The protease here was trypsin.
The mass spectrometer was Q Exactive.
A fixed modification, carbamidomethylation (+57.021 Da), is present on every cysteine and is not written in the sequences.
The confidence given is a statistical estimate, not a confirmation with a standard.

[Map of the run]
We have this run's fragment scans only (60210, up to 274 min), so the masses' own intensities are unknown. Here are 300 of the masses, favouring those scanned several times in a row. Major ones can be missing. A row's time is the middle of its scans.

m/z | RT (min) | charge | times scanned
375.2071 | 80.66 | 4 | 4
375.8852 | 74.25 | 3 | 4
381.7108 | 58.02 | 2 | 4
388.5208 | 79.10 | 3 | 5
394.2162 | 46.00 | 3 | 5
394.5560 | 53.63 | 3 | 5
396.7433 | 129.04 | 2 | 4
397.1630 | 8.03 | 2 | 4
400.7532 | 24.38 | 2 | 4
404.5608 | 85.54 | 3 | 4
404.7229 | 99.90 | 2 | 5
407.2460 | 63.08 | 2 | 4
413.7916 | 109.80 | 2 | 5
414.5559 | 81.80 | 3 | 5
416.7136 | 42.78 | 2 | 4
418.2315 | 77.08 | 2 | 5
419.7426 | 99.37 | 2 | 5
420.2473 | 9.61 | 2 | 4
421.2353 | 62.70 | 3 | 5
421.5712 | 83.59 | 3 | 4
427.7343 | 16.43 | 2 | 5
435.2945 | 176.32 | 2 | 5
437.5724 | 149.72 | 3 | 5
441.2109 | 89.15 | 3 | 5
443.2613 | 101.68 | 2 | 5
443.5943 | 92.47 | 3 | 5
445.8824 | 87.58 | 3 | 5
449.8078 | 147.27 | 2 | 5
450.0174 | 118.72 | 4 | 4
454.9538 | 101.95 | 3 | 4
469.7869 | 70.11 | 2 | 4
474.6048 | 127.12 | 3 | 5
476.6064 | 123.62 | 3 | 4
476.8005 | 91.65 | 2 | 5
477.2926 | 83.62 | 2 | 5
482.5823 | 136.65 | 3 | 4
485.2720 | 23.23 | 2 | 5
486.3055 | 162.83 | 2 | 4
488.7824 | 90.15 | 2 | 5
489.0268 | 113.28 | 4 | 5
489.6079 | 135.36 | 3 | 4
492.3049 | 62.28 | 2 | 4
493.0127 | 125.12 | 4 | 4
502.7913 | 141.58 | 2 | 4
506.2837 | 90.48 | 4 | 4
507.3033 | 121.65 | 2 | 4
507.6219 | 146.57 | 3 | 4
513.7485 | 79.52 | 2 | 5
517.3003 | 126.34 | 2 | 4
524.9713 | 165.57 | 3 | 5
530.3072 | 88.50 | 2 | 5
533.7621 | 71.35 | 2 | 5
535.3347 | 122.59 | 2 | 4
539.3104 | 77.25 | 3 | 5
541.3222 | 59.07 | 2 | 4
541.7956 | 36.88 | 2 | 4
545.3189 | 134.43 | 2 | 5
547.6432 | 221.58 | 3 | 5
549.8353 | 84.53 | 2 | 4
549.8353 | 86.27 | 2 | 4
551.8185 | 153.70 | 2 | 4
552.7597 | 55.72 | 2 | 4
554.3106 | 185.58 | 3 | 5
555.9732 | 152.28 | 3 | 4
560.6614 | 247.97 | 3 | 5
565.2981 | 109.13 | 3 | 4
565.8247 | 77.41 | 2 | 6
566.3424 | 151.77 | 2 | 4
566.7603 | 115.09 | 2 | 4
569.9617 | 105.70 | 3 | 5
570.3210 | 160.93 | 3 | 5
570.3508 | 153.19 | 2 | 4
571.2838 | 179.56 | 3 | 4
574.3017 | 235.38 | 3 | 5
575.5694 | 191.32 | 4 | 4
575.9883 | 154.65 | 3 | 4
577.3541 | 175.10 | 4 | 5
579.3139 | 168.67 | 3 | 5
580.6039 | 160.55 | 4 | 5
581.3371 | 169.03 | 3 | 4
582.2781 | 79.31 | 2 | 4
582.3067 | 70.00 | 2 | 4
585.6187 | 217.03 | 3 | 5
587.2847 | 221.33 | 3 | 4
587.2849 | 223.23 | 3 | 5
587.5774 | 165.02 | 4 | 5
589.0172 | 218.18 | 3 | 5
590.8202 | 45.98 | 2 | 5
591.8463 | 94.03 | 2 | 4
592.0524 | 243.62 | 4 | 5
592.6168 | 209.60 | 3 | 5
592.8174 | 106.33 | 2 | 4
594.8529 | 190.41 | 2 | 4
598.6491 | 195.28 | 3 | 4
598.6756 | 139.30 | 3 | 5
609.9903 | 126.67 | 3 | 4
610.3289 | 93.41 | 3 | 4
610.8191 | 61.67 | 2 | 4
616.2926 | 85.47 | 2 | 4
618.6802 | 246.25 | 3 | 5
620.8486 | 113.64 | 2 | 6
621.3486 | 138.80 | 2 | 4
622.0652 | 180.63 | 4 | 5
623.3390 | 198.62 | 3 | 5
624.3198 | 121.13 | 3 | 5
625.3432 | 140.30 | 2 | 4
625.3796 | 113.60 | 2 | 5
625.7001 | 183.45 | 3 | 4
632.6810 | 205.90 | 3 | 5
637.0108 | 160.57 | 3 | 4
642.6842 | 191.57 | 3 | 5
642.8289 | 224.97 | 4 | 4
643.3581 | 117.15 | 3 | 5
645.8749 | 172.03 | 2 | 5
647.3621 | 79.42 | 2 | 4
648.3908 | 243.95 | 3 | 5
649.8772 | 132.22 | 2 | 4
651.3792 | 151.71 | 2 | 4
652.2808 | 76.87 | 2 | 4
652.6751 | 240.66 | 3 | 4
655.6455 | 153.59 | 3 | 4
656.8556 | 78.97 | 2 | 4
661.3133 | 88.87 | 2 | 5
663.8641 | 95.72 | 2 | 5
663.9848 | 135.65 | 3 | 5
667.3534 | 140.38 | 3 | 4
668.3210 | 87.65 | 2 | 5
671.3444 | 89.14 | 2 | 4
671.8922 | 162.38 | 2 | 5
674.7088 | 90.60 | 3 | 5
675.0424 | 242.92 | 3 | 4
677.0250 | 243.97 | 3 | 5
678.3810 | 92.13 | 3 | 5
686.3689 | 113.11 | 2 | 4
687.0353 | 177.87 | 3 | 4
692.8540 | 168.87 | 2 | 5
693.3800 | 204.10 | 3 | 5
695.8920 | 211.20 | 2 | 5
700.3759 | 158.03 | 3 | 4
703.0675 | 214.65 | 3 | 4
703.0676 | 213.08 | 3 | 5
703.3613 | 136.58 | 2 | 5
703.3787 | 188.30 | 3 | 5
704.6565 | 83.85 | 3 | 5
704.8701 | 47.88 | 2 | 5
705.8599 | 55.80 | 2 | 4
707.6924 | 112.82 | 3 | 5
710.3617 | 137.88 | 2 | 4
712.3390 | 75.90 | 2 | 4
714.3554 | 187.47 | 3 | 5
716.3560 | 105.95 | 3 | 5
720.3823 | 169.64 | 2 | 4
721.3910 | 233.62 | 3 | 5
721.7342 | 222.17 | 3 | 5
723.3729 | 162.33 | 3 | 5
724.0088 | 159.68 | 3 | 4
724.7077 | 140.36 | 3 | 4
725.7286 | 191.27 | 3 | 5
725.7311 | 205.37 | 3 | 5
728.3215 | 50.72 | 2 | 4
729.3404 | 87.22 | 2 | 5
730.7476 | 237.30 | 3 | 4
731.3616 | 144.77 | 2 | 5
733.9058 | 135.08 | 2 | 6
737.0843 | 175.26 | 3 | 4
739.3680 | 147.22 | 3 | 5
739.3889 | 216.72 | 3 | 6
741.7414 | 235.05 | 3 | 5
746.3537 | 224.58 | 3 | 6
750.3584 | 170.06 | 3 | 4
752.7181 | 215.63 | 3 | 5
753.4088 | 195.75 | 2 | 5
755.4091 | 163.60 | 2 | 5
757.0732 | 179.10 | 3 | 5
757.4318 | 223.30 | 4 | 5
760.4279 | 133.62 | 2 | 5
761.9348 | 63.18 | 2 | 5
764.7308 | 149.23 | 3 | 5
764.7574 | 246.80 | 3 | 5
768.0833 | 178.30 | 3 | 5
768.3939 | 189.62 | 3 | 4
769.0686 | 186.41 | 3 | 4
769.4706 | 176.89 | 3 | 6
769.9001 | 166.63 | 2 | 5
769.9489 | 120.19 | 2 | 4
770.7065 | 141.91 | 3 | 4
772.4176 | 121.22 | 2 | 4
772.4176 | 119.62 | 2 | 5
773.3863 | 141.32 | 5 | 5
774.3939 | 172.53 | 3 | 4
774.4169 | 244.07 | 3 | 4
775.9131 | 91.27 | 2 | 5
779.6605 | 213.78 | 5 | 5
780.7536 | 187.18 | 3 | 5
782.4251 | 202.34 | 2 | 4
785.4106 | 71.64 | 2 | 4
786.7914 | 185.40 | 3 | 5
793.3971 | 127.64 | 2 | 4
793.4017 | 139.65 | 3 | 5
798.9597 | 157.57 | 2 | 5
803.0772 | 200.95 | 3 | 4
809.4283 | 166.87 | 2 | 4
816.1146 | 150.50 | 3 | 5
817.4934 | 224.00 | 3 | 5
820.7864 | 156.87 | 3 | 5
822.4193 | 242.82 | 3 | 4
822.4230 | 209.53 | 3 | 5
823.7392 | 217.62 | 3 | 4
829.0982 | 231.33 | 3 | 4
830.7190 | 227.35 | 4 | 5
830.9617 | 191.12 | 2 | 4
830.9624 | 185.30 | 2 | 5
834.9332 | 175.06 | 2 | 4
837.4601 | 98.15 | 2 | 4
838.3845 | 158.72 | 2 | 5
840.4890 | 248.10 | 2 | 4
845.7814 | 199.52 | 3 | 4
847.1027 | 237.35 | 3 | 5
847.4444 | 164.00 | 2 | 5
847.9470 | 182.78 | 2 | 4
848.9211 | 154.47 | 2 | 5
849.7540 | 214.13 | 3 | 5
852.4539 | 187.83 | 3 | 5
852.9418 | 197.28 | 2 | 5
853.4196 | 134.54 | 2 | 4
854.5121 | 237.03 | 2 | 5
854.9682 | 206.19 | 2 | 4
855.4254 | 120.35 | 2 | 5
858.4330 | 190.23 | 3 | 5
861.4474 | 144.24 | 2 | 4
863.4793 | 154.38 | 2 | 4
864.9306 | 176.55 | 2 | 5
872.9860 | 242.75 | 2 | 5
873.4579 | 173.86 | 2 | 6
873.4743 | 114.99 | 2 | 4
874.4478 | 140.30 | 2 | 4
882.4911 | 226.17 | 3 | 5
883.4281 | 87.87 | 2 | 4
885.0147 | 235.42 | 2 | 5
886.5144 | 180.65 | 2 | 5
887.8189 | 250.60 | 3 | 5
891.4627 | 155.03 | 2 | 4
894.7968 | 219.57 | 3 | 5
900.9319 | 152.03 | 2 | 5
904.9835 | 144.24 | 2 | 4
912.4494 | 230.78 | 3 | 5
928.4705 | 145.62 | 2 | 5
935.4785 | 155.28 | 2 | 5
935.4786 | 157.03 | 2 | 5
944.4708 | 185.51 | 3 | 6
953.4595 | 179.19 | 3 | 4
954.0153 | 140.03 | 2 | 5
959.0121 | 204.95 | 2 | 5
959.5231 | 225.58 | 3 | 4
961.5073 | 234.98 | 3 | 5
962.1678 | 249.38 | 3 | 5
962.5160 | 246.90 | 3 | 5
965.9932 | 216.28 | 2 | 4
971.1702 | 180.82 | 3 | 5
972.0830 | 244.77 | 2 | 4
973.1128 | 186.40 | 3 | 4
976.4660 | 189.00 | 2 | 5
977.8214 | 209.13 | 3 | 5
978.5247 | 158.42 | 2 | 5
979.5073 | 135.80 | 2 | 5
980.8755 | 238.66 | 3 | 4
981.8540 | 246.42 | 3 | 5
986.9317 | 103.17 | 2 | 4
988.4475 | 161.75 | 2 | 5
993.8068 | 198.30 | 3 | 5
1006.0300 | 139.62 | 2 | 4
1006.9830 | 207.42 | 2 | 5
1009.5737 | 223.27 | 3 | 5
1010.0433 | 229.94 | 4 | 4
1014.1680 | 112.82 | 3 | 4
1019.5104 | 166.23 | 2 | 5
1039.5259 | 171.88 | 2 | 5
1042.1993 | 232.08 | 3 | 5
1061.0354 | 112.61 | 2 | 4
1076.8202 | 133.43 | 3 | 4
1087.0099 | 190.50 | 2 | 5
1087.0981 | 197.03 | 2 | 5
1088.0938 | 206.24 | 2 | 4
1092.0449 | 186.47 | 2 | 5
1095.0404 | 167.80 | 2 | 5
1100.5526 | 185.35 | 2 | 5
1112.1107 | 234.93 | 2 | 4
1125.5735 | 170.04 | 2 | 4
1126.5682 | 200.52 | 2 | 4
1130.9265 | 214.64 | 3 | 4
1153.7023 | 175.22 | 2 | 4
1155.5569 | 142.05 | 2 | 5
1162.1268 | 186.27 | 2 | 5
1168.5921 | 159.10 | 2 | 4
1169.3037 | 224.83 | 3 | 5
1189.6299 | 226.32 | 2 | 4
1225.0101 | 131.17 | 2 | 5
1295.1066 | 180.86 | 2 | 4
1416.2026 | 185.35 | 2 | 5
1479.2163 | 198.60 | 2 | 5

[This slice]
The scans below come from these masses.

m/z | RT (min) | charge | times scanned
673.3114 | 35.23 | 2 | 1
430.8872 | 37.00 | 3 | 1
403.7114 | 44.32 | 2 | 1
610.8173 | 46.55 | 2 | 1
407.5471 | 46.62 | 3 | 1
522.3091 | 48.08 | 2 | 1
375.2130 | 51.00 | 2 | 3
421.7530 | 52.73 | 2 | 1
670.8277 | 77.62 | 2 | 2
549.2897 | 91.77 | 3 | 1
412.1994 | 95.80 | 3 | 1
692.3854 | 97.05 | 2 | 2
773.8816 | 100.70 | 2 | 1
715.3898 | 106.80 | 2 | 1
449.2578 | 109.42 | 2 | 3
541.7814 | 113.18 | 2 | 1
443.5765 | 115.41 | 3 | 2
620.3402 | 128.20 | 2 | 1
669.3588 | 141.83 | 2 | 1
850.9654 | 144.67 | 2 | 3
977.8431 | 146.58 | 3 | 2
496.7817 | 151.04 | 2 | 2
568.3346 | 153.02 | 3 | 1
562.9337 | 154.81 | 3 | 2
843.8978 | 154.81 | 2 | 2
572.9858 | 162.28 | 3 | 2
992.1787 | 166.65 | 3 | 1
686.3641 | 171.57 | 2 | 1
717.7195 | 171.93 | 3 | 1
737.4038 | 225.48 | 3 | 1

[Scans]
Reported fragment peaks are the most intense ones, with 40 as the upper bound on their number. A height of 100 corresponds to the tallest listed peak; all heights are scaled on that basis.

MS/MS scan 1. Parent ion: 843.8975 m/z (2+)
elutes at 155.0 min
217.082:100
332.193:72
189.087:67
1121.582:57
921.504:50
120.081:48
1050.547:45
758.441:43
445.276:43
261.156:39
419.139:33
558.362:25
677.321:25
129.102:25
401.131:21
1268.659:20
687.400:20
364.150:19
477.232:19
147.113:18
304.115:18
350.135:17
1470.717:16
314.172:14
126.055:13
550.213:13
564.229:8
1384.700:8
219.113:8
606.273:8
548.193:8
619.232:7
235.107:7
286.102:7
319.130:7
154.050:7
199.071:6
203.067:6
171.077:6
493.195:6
Annotation:
mz,ion
120.081,imm F
129.102,y1-18
147.113,y1
189.087,a2
199.071,b2-18
203.067,int(SD)
217.082,b2
219.113,int(FA)
235.107,int(YA)
261.156,y2
286.102,b3-18
304.115,b3
314.172,int(AEL)
332.193,y3
350.135,int(SDF)
364.150,int(AEY)
401.131,b4-18
419.139,b4
445.276,y4
477.232,int(YAEL)
493.195,int(EYAE)
548.193,b5-18
558.362,y5
619.232,b6-18
687.400,y6
758.441,y7
921.504,y8
1050.547,y9
1121.582,y10
1268.659,y11
1470.717,y13
Peptide call: SESDFAEYAELIANK
Reliability: confident, 99%

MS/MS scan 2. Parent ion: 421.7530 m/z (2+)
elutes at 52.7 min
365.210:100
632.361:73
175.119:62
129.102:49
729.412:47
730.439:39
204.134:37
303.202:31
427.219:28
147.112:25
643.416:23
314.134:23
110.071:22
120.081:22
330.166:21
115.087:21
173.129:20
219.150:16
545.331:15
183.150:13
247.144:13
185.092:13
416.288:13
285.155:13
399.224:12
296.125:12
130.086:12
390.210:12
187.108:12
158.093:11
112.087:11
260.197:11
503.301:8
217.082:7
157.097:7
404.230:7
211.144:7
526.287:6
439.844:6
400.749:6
Annotation:
mz,ion
129.102,y1-18
130.086,y1-17
147.112,y1
157.097,int(VG)
183.150,a2
185.092,int(PS)
187.108,y2-17
204.134,y2
211.144,b2
217.082,int(SE)
296.125,int(PSE-18)
303.202,y3
314.134,int(PSE)
330.166,int(SEI)
365.210,y7^2
399.224,a4
416.288,y4
427.219,b4
526.287,int(PSEIV)
545.331,y5
632.361,y6
729.412,y7
Peptide call: LPSEIVGK
Reliability: confident, 99%

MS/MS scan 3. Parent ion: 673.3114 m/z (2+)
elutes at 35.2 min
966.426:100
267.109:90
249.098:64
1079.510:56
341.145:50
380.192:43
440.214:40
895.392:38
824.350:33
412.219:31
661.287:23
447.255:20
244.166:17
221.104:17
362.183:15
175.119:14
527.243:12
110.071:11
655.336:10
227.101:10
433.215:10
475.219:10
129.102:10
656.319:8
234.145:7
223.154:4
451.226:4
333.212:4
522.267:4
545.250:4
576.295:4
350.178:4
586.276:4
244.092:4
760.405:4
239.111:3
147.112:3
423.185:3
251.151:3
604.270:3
Annotation:
mz,ion
110.071,imm H
175.119,y1
223.154,int(HI-28)
239.111,a2
244.092,int(NE)
249.098,b2-18
251.151,int(HI)
267.109,b2
362.183,b3-18
380.192,b3
433.215,b4-18
451.226,b4
475.219,y4
522.267,b5
604.270,y5
661.287,y6
824.350,y7
895.392,y8
966.426,y9
1079.510,y10
Peptide call: EHIAAYGEGNER
Reliability: confident, 99%

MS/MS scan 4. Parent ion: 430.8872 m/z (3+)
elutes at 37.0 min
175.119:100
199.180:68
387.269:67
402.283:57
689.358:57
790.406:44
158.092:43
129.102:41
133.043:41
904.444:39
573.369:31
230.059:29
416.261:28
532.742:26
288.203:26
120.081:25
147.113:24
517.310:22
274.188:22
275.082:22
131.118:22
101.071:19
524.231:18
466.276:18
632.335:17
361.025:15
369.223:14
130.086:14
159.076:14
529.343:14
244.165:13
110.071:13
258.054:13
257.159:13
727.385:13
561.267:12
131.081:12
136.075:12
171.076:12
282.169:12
Annotation:
mz,ion
129.102,y1-18
130.086,y1-17
133.043,imm C(cam)
147.113,y1
199.180,a2
402.283,y3
517.310,y4
524.231,y9-17^2
532.742,y9^2
632.335,y5
689.358,y6
790.406,y7
904.444,y8
Peptide call: LLCNTGDDVRK
Reliability: confident, 99%

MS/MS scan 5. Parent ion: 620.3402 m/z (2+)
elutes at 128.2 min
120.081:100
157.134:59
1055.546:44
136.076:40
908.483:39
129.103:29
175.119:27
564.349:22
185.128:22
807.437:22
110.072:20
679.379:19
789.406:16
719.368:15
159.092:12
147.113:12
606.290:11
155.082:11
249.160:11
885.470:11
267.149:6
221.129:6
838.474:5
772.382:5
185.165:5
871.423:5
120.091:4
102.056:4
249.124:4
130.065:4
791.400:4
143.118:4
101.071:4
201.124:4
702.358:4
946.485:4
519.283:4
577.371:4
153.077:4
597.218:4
Annotation:
mz,ion
101.071,imm Q
120.081,imm F
136.076,imm Y
157.134,a2
175.119,y1
185.128,b2
221.129,int(FT-28)
249.124,int(FT)
564.349,y4
679.379,y5
807.437,y6
908.483,y7
1055.546,y8
Peptide call: AIFTQDYILR
Reliability: confident, 99%

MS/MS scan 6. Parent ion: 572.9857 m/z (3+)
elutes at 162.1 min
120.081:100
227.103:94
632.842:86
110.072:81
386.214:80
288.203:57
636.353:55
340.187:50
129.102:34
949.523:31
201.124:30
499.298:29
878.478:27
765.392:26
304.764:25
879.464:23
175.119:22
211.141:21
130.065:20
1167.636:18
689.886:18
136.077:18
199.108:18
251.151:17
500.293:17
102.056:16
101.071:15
Annotation:
mz,ion
102.056,imm E
110.072,imm H
120.081,imm F
175.119,y1
199.108,int(PE-28)
211.141,b2
227.103,int(PE)
251.151,int(HL)
340.187,b3
386.214,y3
499.298,y4
632.842,y11^2
636.353,y5
765.392,y6
878.478,y7
949.523,y8
1167.636,y10
Peptide call: LPELPAFALEHLPNR
Reliability: confident, 99%

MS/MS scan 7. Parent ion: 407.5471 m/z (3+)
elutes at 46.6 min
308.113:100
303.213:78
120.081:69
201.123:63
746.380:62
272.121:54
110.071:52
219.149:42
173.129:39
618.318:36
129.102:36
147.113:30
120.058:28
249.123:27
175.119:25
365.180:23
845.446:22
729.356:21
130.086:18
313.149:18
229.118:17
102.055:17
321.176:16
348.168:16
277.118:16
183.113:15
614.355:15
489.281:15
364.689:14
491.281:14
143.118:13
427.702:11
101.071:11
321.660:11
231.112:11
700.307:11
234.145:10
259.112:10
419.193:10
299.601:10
Annotation:
mz,ion
101.071,imm Q
102.055,imm E
120.081,imm F
175.119,y1
201.123,a2
229.118,b2
249.123,int(EF-28)
277.118,int(EF)
303.213,y2
364.689,y6-18^2
365.180,y6-17^2
489.281,y4
618.318,y5
729.356,y6-17
746.380,y6
845.446,y7
Peptide call: VEFVQEADKR
Reliability: confident, 99%

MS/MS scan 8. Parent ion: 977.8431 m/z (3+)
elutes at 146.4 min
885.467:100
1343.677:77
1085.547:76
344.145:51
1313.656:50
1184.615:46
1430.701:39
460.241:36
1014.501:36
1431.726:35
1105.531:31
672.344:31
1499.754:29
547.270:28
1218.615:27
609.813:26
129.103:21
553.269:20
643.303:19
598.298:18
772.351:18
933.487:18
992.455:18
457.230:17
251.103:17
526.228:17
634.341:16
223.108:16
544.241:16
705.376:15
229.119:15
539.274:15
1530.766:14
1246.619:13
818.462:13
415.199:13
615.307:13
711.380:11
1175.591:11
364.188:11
Annotation:
mz,ion
129.103,y1-18
223.108,a2
251.103,b2
364.188,b3
526.228,int(PANQD)
553.269,b9^2
598.298,int(PNCII)
609.813,b10^2
615.307,y12-17^2
634.341,y6
672.344,y13^2
705.376,y7
711.380,int(PNCIIL)
818.462,y8
933.487,y9
992.455,b8
1105.531,b9
1175.591,y11
1218.615,b10
1246.619,y12
1343.677,y13
1430.701,y14
Peptide call: SYIEKPNCIILAVSPANQDLATSDAIK
Reliability: confident, 99%
Looks chimeric with: VEDLWEVAEPQLSPSEK/2 at m/z 978.48, with b2 229.119, b3 344.145, b4 457.230, y4 460.241, y5 547.270, b5 643.303, b6 772.351, y8 885.467, y10 1085.547, y11 1184.615, y12 1313.656

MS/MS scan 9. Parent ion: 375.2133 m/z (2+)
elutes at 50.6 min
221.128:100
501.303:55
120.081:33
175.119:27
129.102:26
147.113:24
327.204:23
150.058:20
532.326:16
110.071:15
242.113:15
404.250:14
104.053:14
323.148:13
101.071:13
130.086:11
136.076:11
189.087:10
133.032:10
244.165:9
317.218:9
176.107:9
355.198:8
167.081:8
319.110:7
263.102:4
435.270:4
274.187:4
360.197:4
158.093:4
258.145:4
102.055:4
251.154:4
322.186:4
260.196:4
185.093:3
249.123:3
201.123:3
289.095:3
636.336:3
Annotation:
mz,ion
120.081,imm F
129.102,y1-18
130.086,y1-17
147.113,y1
167.081,int(PS-18)
185.093,int(PS)
221.128,a2
242.113,int(PSG)
249.123,b2
251.154,y5^2
258.145,int(SGI)
260.196,y2
317.218,y3
355.198,int(PSGI)
404.250,y4
501.303,y5
Peptide call: TFPSGIK
Reliability: probable, 95%

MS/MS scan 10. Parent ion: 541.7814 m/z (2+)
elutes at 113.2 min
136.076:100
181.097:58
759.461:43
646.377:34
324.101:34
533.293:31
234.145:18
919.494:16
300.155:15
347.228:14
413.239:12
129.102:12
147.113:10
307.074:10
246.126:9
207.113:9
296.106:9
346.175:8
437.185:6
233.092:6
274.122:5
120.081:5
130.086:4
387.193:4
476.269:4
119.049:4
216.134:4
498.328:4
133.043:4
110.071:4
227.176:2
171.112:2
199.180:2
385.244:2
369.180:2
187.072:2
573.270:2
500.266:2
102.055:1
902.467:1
Annotation:
mz,ion
129.102,y1-18
130.086,y1-17
133.043,imm C(cam)
136.076,imm Y
147.113,y1
171.112,int(LG)
187.072,int(GQ(deam))
199.180,int(LL-28)
216.134,y2-18
227.176,int(LL)
234.145,y2
246.126,int(CL-28)
274.122,int(CL)
296.106,a2
300.155,int(LGQ(deam))
324.101,b2
347.228,y3
413.239,int(LLGQ(deam))
437.185,b3
476.269,y4
533.293,y5
646.377,y6
759.461,y7
902.467,y8-17
919.494,y8
Peptide call: YCLLGQ(deam)LSK
Reliability: confident, 99%

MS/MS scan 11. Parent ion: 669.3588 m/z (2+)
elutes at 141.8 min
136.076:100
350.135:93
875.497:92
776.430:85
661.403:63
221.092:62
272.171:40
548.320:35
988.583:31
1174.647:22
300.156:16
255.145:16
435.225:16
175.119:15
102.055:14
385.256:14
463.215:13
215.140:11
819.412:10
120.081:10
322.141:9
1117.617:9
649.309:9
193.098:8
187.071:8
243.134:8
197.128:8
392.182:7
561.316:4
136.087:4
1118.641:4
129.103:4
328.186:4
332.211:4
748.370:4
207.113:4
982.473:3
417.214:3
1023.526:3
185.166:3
Annotation: no assignments
Peptide call: no peptide assigned

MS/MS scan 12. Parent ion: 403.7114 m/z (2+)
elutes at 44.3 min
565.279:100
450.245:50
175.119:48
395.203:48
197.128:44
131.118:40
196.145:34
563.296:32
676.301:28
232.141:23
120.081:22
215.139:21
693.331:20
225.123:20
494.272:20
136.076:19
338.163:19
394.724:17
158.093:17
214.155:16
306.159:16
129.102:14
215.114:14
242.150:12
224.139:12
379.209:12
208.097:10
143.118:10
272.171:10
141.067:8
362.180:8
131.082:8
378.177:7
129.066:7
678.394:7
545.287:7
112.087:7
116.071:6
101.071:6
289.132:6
Annotation:
mz,ion
101.071,a1
112.087,imm R-17
120.081,imm F
158.093,y1-17
175.119,y1
214.155,a2
215.114,y2-17
224.139,b2-18
225.123,b2-17
232.141,y2
242.150,b2
362.180,y3-17
379.209,y3
395.203,prec-17^2
Peptide call: QIGEFGR
Reliability: possible, 60%
Lower-ranked matches: anything else (possible, 40%)

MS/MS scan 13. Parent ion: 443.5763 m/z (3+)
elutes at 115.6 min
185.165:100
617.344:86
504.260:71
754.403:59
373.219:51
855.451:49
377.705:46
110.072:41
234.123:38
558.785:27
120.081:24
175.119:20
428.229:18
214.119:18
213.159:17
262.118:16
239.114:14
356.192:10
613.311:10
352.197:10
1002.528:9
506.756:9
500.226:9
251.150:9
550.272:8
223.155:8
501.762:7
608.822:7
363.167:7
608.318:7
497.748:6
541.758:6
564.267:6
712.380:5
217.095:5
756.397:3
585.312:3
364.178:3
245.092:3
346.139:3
Annotation:
mz,ion
110.072,imm H
120.081,imm F
175.119,y1
185.165,a2
213.159,b2
214.119,int(VN)
223.155,int(HI-28)
234.123,int(NF-28)
239.114,int(TH)
251.150,int(HI)
262.118,int(NF)
352.197,int(THI)
356.192,y3-17
363.167,int(NFT)
373.219,y3
377.705,y6^2
428.229,y7^2
500.226,int(NFTH)
501.762,y8^2
504.260,y4
550.272,y9-17^2
558.785,y9^2
608.318,y10^2
608.822,y10^2 iso1
617.344,y5
712.380,b6
754.403,y6
855.451,y7
1002.528,y8
Peptide call: LVNFTHIMPTR
Reliability: likely, 70%
Lower-ranked matches: LVNFTHLMPTR (unlikely, 25%)

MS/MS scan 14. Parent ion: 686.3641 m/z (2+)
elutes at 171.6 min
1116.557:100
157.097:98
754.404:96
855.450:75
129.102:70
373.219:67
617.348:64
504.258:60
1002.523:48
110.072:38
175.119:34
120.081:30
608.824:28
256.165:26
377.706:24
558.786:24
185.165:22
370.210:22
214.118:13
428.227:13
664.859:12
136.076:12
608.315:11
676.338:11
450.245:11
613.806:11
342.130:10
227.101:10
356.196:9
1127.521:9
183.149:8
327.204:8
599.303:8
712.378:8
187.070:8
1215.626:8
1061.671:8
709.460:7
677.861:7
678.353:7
Annotation:
mz,ion
110.072,imm H
120.081,imm F
129.102,a1
157.097,b1
175.119,y1
214.118,int(VN)
256.165,b2
356.196,y3-17
370.210,b3
373.219,y3
377.706,y6^2
428.227,y7^2
504.258,y4
558.786,y9^2
599.303,b10^2
608.315,y10^2
617.348,y5
754.404,y6
855.450,y7
1002.523,y8
1116.557,y9
1215.626,y10
Peptide call: (carb)-LVNFTHIMPTR
Reliability: possible, 45%
Lower-ranked matches: (carb)-LVNFTHLMPTR (possible, 45%)

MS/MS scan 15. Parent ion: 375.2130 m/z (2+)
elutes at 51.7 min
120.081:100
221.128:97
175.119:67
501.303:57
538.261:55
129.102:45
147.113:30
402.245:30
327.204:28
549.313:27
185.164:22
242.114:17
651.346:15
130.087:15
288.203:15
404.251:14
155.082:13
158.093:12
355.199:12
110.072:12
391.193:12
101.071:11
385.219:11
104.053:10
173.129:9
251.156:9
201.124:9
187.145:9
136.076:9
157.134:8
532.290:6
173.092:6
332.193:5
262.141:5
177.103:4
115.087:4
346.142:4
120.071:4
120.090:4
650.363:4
Same precursor as scan 9. Recurring here: scan 9's y1, y4, y5 and y5^2.
Annotation:
mz,ion
120.081,imm F
129.102,y1-18
130.087,y1-17
147.113,y1
221.128,a2
242.114,int(PSG)
251.156,y5^2
355.199,int(PSGI)
404.251,y4
501.303,y5
Peptide call: TFPSGIK
Reliability: probable, 90%

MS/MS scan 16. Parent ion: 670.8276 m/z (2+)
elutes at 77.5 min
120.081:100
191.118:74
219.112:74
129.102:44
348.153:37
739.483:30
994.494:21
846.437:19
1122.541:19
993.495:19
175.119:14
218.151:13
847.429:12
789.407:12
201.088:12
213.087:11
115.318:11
Annotation:
mz,ion
120.081,imm F
129.102,y1-18
191.118,a2
201.088,int(AE)
218.151,y2
219.112,b2
348.153,b3
789.407,y7
846.437,y8
993.495,y9
994.494,y9 iso1
1122.541,y10
Peptide call: FAEFGSNQEIAK
Reliability: probable, 90%

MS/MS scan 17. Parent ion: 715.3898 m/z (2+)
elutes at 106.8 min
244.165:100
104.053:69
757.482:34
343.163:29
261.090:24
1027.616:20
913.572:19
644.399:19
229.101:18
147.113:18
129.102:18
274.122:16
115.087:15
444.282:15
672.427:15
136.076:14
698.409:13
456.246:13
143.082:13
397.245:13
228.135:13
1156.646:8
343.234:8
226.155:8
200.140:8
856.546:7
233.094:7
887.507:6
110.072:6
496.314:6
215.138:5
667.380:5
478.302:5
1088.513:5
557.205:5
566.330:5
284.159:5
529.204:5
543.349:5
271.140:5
Annotation:
mz,ion
104.053,imm M
115.087,a2
129.102,y1-18
143.082,b2
147.113,y1
215.138,int(LT)
226.155,y2-18
233.094,int(ME-28)
244.165,y2
261.090,int(ME)
271.140,int(NGV)
274.122,b3
343.234,y3
397.245,int(VTVP)
444.282,y4
543.349,y5
557.205,b6-17
644.399,y6
757.482,y7
856.546,y8
913.572,y9
1027.616,y10
Peptide call: AAMENGVLTVTVPK
Reliability: confident, 99%

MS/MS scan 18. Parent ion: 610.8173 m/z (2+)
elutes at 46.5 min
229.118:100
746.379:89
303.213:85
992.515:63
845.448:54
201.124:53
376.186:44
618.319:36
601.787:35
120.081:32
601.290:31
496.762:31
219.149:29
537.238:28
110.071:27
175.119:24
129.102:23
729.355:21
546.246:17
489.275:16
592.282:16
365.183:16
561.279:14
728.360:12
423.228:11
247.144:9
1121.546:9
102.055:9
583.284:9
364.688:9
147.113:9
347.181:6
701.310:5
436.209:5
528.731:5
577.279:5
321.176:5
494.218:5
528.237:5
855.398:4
The same neutral mass as scan 7, in a different charge state and at about the same time. The peaks in common include that scan's b2, y1, y2, y4, y5, y6 and y7.
Annotation:
mz,ion
102.055,imm E
120.081,imm F
175.119,y1
201.124,a2
219.149,int(FV-28)
229.118,b2
247.144,int(FV)
303.213,y2
364.688,y6-18^2
365.183,y6-17^2
376.186,b3
423.228,y7^2
489.275,y4
496.762,y8^2
561.279,y9^2
601.290,y5-17
618.319,y5
728.360,y6-18
729.355,y6-17
746.379,y6
845.448,y7
992.515,y8
1121.546,y9
Peptide call: VEFVQEADKR
Reliability: confident, 99%

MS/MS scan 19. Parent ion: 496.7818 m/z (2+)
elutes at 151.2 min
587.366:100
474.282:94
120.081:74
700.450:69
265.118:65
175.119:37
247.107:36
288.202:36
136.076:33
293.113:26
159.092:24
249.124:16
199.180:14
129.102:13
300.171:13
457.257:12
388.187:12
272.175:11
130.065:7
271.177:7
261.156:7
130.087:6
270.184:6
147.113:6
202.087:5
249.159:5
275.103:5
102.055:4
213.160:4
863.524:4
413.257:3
Annotation:
mz,ion
102.055,a1
136.076,imm Y
159.092,imm W
175.119,y1
265.118,a2
271.177,y2-17
272.175,int(IW-28)
275.103,b2-18
288.202,y2
293.113,b2
300.171,int(IW)
388.187,b3-18
413.257,int(LIW)
457.257,y3-17
474.282,y3
587.366,y4
700.450,y5
Peptide call: EYLIWLR
Reliability: unlikely, 35%
Lower-ranked matches: EYIIWLR (unlikely, 30%); EYLLWLR (unlikely, 30%)

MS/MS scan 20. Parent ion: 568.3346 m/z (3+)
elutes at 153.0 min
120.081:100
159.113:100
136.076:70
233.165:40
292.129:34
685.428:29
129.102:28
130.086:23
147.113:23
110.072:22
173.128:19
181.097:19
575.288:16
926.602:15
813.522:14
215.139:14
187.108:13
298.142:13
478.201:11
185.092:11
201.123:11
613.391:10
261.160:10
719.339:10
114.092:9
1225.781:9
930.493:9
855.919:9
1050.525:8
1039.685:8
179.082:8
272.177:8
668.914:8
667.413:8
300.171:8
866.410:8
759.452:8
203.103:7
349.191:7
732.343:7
Annotation:
mz,ion
129.102,y1-18
130.086,y1-17
136.076,imm Y
147.113,y1
159.113,a2
173.128,int(SI-28)
187.108,b2
201.123,int(SI)
272.177,int(WI-28)
292.129,int(YQ)
300.171,int(WI)
613.391,y10^2
667.413,y6-18
668.914,y11-17^2
685.428,y6
813.522,y7
926.602,y8
1039.685,y9
1225.781,y10
Peptide call: SVYQWIIKPQSIIK
Reliability: confident, 99%

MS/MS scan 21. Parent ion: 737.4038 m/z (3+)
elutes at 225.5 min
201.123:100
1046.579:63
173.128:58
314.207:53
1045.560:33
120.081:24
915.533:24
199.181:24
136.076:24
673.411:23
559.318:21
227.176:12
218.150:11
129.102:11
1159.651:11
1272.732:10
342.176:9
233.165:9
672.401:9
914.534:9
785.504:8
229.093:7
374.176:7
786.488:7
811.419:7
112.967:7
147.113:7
Annotation: no assignments
Peptide call: unknown

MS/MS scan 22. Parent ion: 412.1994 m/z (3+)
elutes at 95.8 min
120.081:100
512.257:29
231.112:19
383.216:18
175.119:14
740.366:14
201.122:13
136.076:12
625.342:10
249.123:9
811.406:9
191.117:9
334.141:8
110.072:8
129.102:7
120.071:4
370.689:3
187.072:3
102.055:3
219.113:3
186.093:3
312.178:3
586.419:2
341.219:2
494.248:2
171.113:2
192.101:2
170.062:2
Annotation:
mz,ion
102.055,a1
110.072,imm H
120.081,imm F
175.119,y1
187.072,int(AD)
191.117,int(FA-28)
219.113,int(FA)
249.123,a2
312.178,y2
334.141,int(FAD)
370.689,y6^2
383.216,y3
494.248,y4-18
512.257,y4
625.342,y5
740.366,y6
811.406,y7
Peptide call: EFFADIEAHR
Reliability: confident, 99%

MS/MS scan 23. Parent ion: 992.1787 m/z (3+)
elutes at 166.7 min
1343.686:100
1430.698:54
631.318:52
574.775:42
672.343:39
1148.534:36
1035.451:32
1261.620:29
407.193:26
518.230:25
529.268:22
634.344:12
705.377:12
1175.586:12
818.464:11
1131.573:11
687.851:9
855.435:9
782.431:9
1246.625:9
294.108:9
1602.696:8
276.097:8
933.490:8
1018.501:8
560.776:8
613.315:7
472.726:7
Against scan 8, the neutral mass is about 43.01 Da heavier. The peaks in common include that scan's y7, y8, y9, y11, y12, y13, y13^2 and y14. Moved by the same mass, divided by the ion's charge: scan 8's b2 to 294.108, b3 to 407.193, b8 to 1035.451, b9 to 1148.534, b9^2 to 574.775.
Annotation:
mz,ion
276.097,b2-18
294.108,b2
407.193,b3
518.230,b8^2
574.775,b9^2
631.318,b10^2
634.344,y6
672.343,y13^2
687.851,b11^2
705.377,y7
818.464,y8
933.490,y9
1035.451,b8
1148.534,b9
1175.586,y11
1246.625,y12
1261.620,b10
1343.686,y13
1430.698,y14
Peptide call: (carb)-SYIEKPNCIILAVSPANQDLATSDAIK
Reliability: probable, 85%
Lower-ranked matches: anything else (unlikely, 15%)

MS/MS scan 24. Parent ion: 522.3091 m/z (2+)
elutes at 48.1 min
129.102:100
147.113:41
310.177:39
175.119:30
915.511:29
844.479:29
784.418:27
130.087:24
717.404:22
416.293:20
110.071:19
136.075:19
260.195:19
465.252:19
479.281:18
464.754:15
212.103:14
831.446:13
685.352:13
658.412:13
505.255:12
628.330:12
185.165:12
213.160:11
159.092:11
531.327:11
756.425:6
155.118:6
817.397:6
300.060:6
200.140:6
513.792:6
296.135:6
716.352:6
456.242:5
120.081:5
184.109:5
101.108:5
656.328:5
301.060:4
Annotation:
mz,ion
101.108,a1
129.102,y1-18
130.087,y1-17
147.113,y1
200.140,b2
260.195,y2
416.293,y4
513.792,prec-17^2
628.330,b6
658.412,y6
685.352,b7
756.425,a8
784.418,b8
844.479,y8
915.511,y9
Peptide call: KAGELEGVIK
Reliability: confident, 99%

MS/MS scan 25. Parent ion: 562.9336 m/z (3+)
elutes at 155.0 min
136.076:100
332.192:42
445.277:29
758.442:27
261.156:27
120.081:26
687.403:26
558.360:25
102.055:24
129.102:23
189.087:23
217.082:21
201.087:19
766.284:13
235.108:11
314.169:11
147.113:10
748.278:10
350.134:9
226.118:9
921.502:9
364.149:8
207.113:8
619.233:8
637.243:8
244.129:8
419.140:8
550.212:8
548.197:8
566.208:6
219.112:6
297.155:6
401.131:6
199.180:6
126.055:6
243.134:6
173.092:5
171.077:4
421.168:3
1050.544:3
Same neutral mass as scan 1, at another charge and at about the same time. Recurring here: scan 1's y2, y3, y4, y5, y6, y7, y8 and y9.
Annotation:
mz,ion
102.055,imm E
120.081,imm F
129.102,y1-18
136.076,imm Y
147.113,y1
173.092,int(AE-28)
189.087,a2
201.087,int(AE)
207.113,int(YA-28)
217.082,b2
219.112,int(FA)
235.108,int(YA)
243.134,int(EL)
244.129,y2-17
261.156,y2
314.169,int(AEL)
332.192,y3
350.134,int(SDF)
364.149,int(AEY)
401.131,b4-18
419.140,b4
445.277,y4
548.197,b5-18
558.360,y5
566.208,b5
619.233,b6-18
637.243,b6
687.403,y6
748.278,b7-18
758.442,y7
766.284,b7
921.502,y8
1050.544,y9
Peptide call: SESDFAEYAELIANK
Reliability: confident, 99%

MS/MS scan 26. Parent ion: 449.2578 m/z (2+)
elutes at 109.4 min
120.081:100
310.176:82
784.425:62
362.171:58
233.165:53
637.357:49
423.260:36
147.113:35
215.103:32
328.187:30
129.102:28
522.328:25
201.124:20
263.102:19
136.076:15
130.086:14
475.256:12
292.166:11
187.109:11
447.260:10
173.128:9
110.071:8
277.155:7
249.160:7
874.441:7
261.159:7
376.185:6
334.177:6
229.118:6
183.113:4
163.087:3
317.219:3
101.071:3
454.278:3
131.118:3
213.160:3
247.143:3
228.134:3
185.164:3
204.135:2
Annotation:
mz,ion
120.081,imm F
129.102,y1-18
130.086,y1-17
136.076,imm Y
147.113,y1
185.164,int(VL-28)
187.109,int(DV-28)
213.160,int(VL)
215.103,int(DV)
233.165,a2
249.160,int(LY-28)
261.159,b2
263.102,int(FD)
277.155,int(LY)
292.166,y2-18
310.176,y2
328.187,int(DVL)
362.171,int(FDV)
376.185,b3
423.260,y3
447.260,a4
475.256,b4
522.328,y4
637.357,y5
784.425,y6
Peptide call: IFDVLYK
Reliability: confident, 98%

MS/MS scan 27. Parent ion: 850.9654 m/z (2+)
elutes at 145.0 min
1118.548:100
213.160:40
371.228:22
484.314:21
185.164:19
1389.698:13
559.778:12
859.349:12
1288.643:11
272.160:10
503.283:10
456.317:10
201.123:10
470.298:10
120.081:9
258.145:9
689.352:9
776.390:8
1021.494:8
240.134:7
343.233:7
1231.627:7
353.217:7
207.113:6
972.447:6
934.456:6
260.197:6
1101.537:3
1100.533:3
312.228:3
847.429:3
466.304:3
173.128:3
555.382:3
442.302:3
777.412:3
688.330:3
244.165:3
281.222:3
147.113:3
Annotation:
mz,ion
147.113,y1
173.128,int(VT-28)
185.164,a2
201.123,int(VT)
213.160,b2
240.134,int(VTG-18)
258.145,int(VTG)
260.197,y2
272.160,int(TGL)
312.228,b3
371.228,int(LVTG)
442.302,a5
470.298,b5
503.283,y4
559.778,y10^2
776.390,y6
847.429,y7
934.456,y8
1021.494,y9
1100.533,y10-18
1101.537,y10-18 iso1
1118.548,y10
1231.627,y11
1288.643,y12
1389.698,y13
Peptide call: VLVTGLPSSASWQDLK
Reliability: confident, 99%

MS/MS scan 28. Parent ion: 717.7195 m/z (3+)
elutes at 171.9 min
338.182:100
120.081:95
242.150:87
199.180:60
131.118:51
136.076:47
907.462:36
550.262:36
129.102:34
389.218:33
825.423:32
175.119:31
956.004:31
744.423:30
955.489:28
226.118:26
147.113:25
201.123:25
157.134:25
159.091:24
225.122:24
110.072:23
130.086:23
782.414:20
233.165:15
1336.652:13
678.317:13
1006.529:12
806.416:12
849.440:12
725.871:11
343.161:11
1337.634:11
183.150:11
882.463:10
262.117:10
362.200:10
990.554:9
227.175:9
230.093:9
Annotation:
mz,ion
120.081,imm F
136.076,imm Y
175.119,y1
199.180,int(LL-28)
201.123,int(LS)
225.122,b2-17
226.118,int(QP)
227.175,int(LL)
242.150,b2
338.182,y2
343.161,int(LDN)
389.218,b3
550.262,y4
678.317,y5
806.416,y6
825.423,y14^2
907.462,y7
1006.529,y8
1336.652,y11
Peptide call: LQFLSLLDNTVTKQPDYR
Reliability: confident, 99%

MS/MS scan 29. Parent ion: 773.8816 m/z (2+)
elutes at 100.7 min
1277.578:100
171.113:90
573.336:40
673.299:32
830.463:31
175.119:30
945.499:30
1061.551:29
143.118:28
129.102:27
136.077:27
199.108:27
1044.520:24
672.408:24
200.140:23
Annotation:
mz,ion
143.118,a2
171.113,b2
175.119,y1
573.336,y5
672.408,y6
945.499,y9
1277.578,y12
Peptide call: VAVGCDDGTVGLLDR
Reliability: confident, 99%

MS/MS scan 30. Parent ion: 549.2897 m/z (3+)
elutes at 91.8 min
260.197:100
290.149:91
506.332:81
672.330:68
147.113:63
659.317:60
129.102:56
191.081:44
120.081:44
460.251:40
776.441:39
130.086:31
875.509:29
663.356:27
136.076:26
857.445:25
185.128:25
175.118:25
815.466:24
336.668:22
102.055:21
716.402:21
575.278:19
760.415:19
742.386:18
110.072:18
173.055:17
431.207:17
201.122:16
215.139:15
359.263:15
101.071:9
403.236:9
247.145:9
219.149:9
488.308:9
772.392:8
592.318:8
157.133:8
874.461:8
Annotation:
mz,ion
101.071,imm Q
102.055,imm E
129.102,y1-18
130.086,y1-17
147.113,y1
260.197,y2
431.207,b4
488.308,y4
659.317,b6
760.415,y7
874.461,y8
Peptide call: KGNMIDLNGSQVEIK
Reliability: confident, 99%

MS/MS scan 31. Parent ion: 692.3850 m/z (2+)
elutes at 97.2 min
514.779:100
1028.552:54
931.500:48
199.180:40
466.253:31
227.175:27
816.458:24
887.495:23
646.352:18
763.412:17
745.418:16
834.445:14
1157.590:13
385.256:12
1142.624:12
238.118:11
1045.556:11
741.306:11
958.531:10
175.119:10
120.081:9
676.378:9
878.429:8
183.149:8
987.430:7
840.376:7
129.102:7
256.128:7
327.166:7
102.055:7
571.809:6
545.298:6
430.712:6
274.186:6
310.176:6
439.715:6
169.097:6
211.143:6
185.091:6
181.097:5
Annotation:
mz,ion
102.055,imm E
169.097,int(PA)
175.119,y1
183.149,int(PI-28)
199.180,a2
211.143,int(PI)
227.175,b2
238.118,int(PAS-18)
256.128,int(PAS)
385.256,y3
466.253,y8^2
514.779,y9^2
676.378,y5
763.412,y6
834.445,y7
931.500,y8
1028.552,y9
1157.590,y10
Peptide call: ILEPPASYQPIR
Reliability: confident, 99%

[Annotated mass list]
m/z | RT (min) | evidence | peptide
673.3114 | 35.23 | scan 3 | EHIAAYGEGNER
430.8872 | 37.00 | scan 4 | LLCNTGDDVRK
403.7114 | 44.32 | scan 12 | QIGEFGR (uncertain)
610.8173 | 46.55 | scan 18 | VEFVQEADKR
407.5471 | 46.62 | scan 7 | VEFVQEADKR
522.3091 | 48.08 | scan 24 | KAGELEGVIK
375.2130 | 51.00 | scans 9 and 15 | TFPSGIK
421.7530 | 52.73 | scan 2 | LPSEIVGK
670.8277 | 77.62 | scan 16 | FAEFGSNQEIAK
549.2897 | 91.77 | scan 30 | KGNMIDLNGSQVEIK
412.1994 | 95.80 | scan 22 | EFFADIEAHR
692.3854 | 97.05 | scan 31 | ILEPPASYQPIR
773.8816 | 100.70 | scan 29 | VAVGCDDGTVGLLDR
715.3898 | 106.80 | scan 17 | AAMENGVLTVTVPK
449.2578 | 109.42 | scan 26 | IFDVLYK
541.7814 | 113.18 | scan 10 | YCLLGQ(deam)LSK
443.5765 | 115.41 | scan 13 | LVNFTHIMPTR (I or L uncertain)
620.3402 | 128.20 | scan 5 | AIFTQDYILR
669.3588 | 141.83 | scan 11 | not assigned
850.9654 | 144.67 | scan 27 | VLVTGLPSSASWQDLK
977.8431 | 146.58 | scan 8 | SYIEKPNCIILAVSPANQDLATSDAIK
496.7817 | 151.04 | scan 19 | EYLIWLR (I or L uncertain)
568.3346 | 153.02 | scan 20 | SVYQWIIKPQSIIK
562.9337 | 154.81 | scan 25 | SESDFAEYAELIANK
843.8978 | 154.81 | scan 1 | SESDFAEYAELIANK
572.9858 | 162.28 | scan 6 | LPELPAFALEHLPNR
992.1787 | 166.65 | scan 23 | (carb)-SYIEKPNCIILAVSPANQDLATSDAIK
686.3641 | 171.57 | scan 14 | (carb)-LVNFTHIMPTR (I or L uncertain)
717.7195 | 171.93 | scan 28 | LQFLSLLDNTVTKQPDYR
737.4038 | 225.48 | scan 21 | not assigned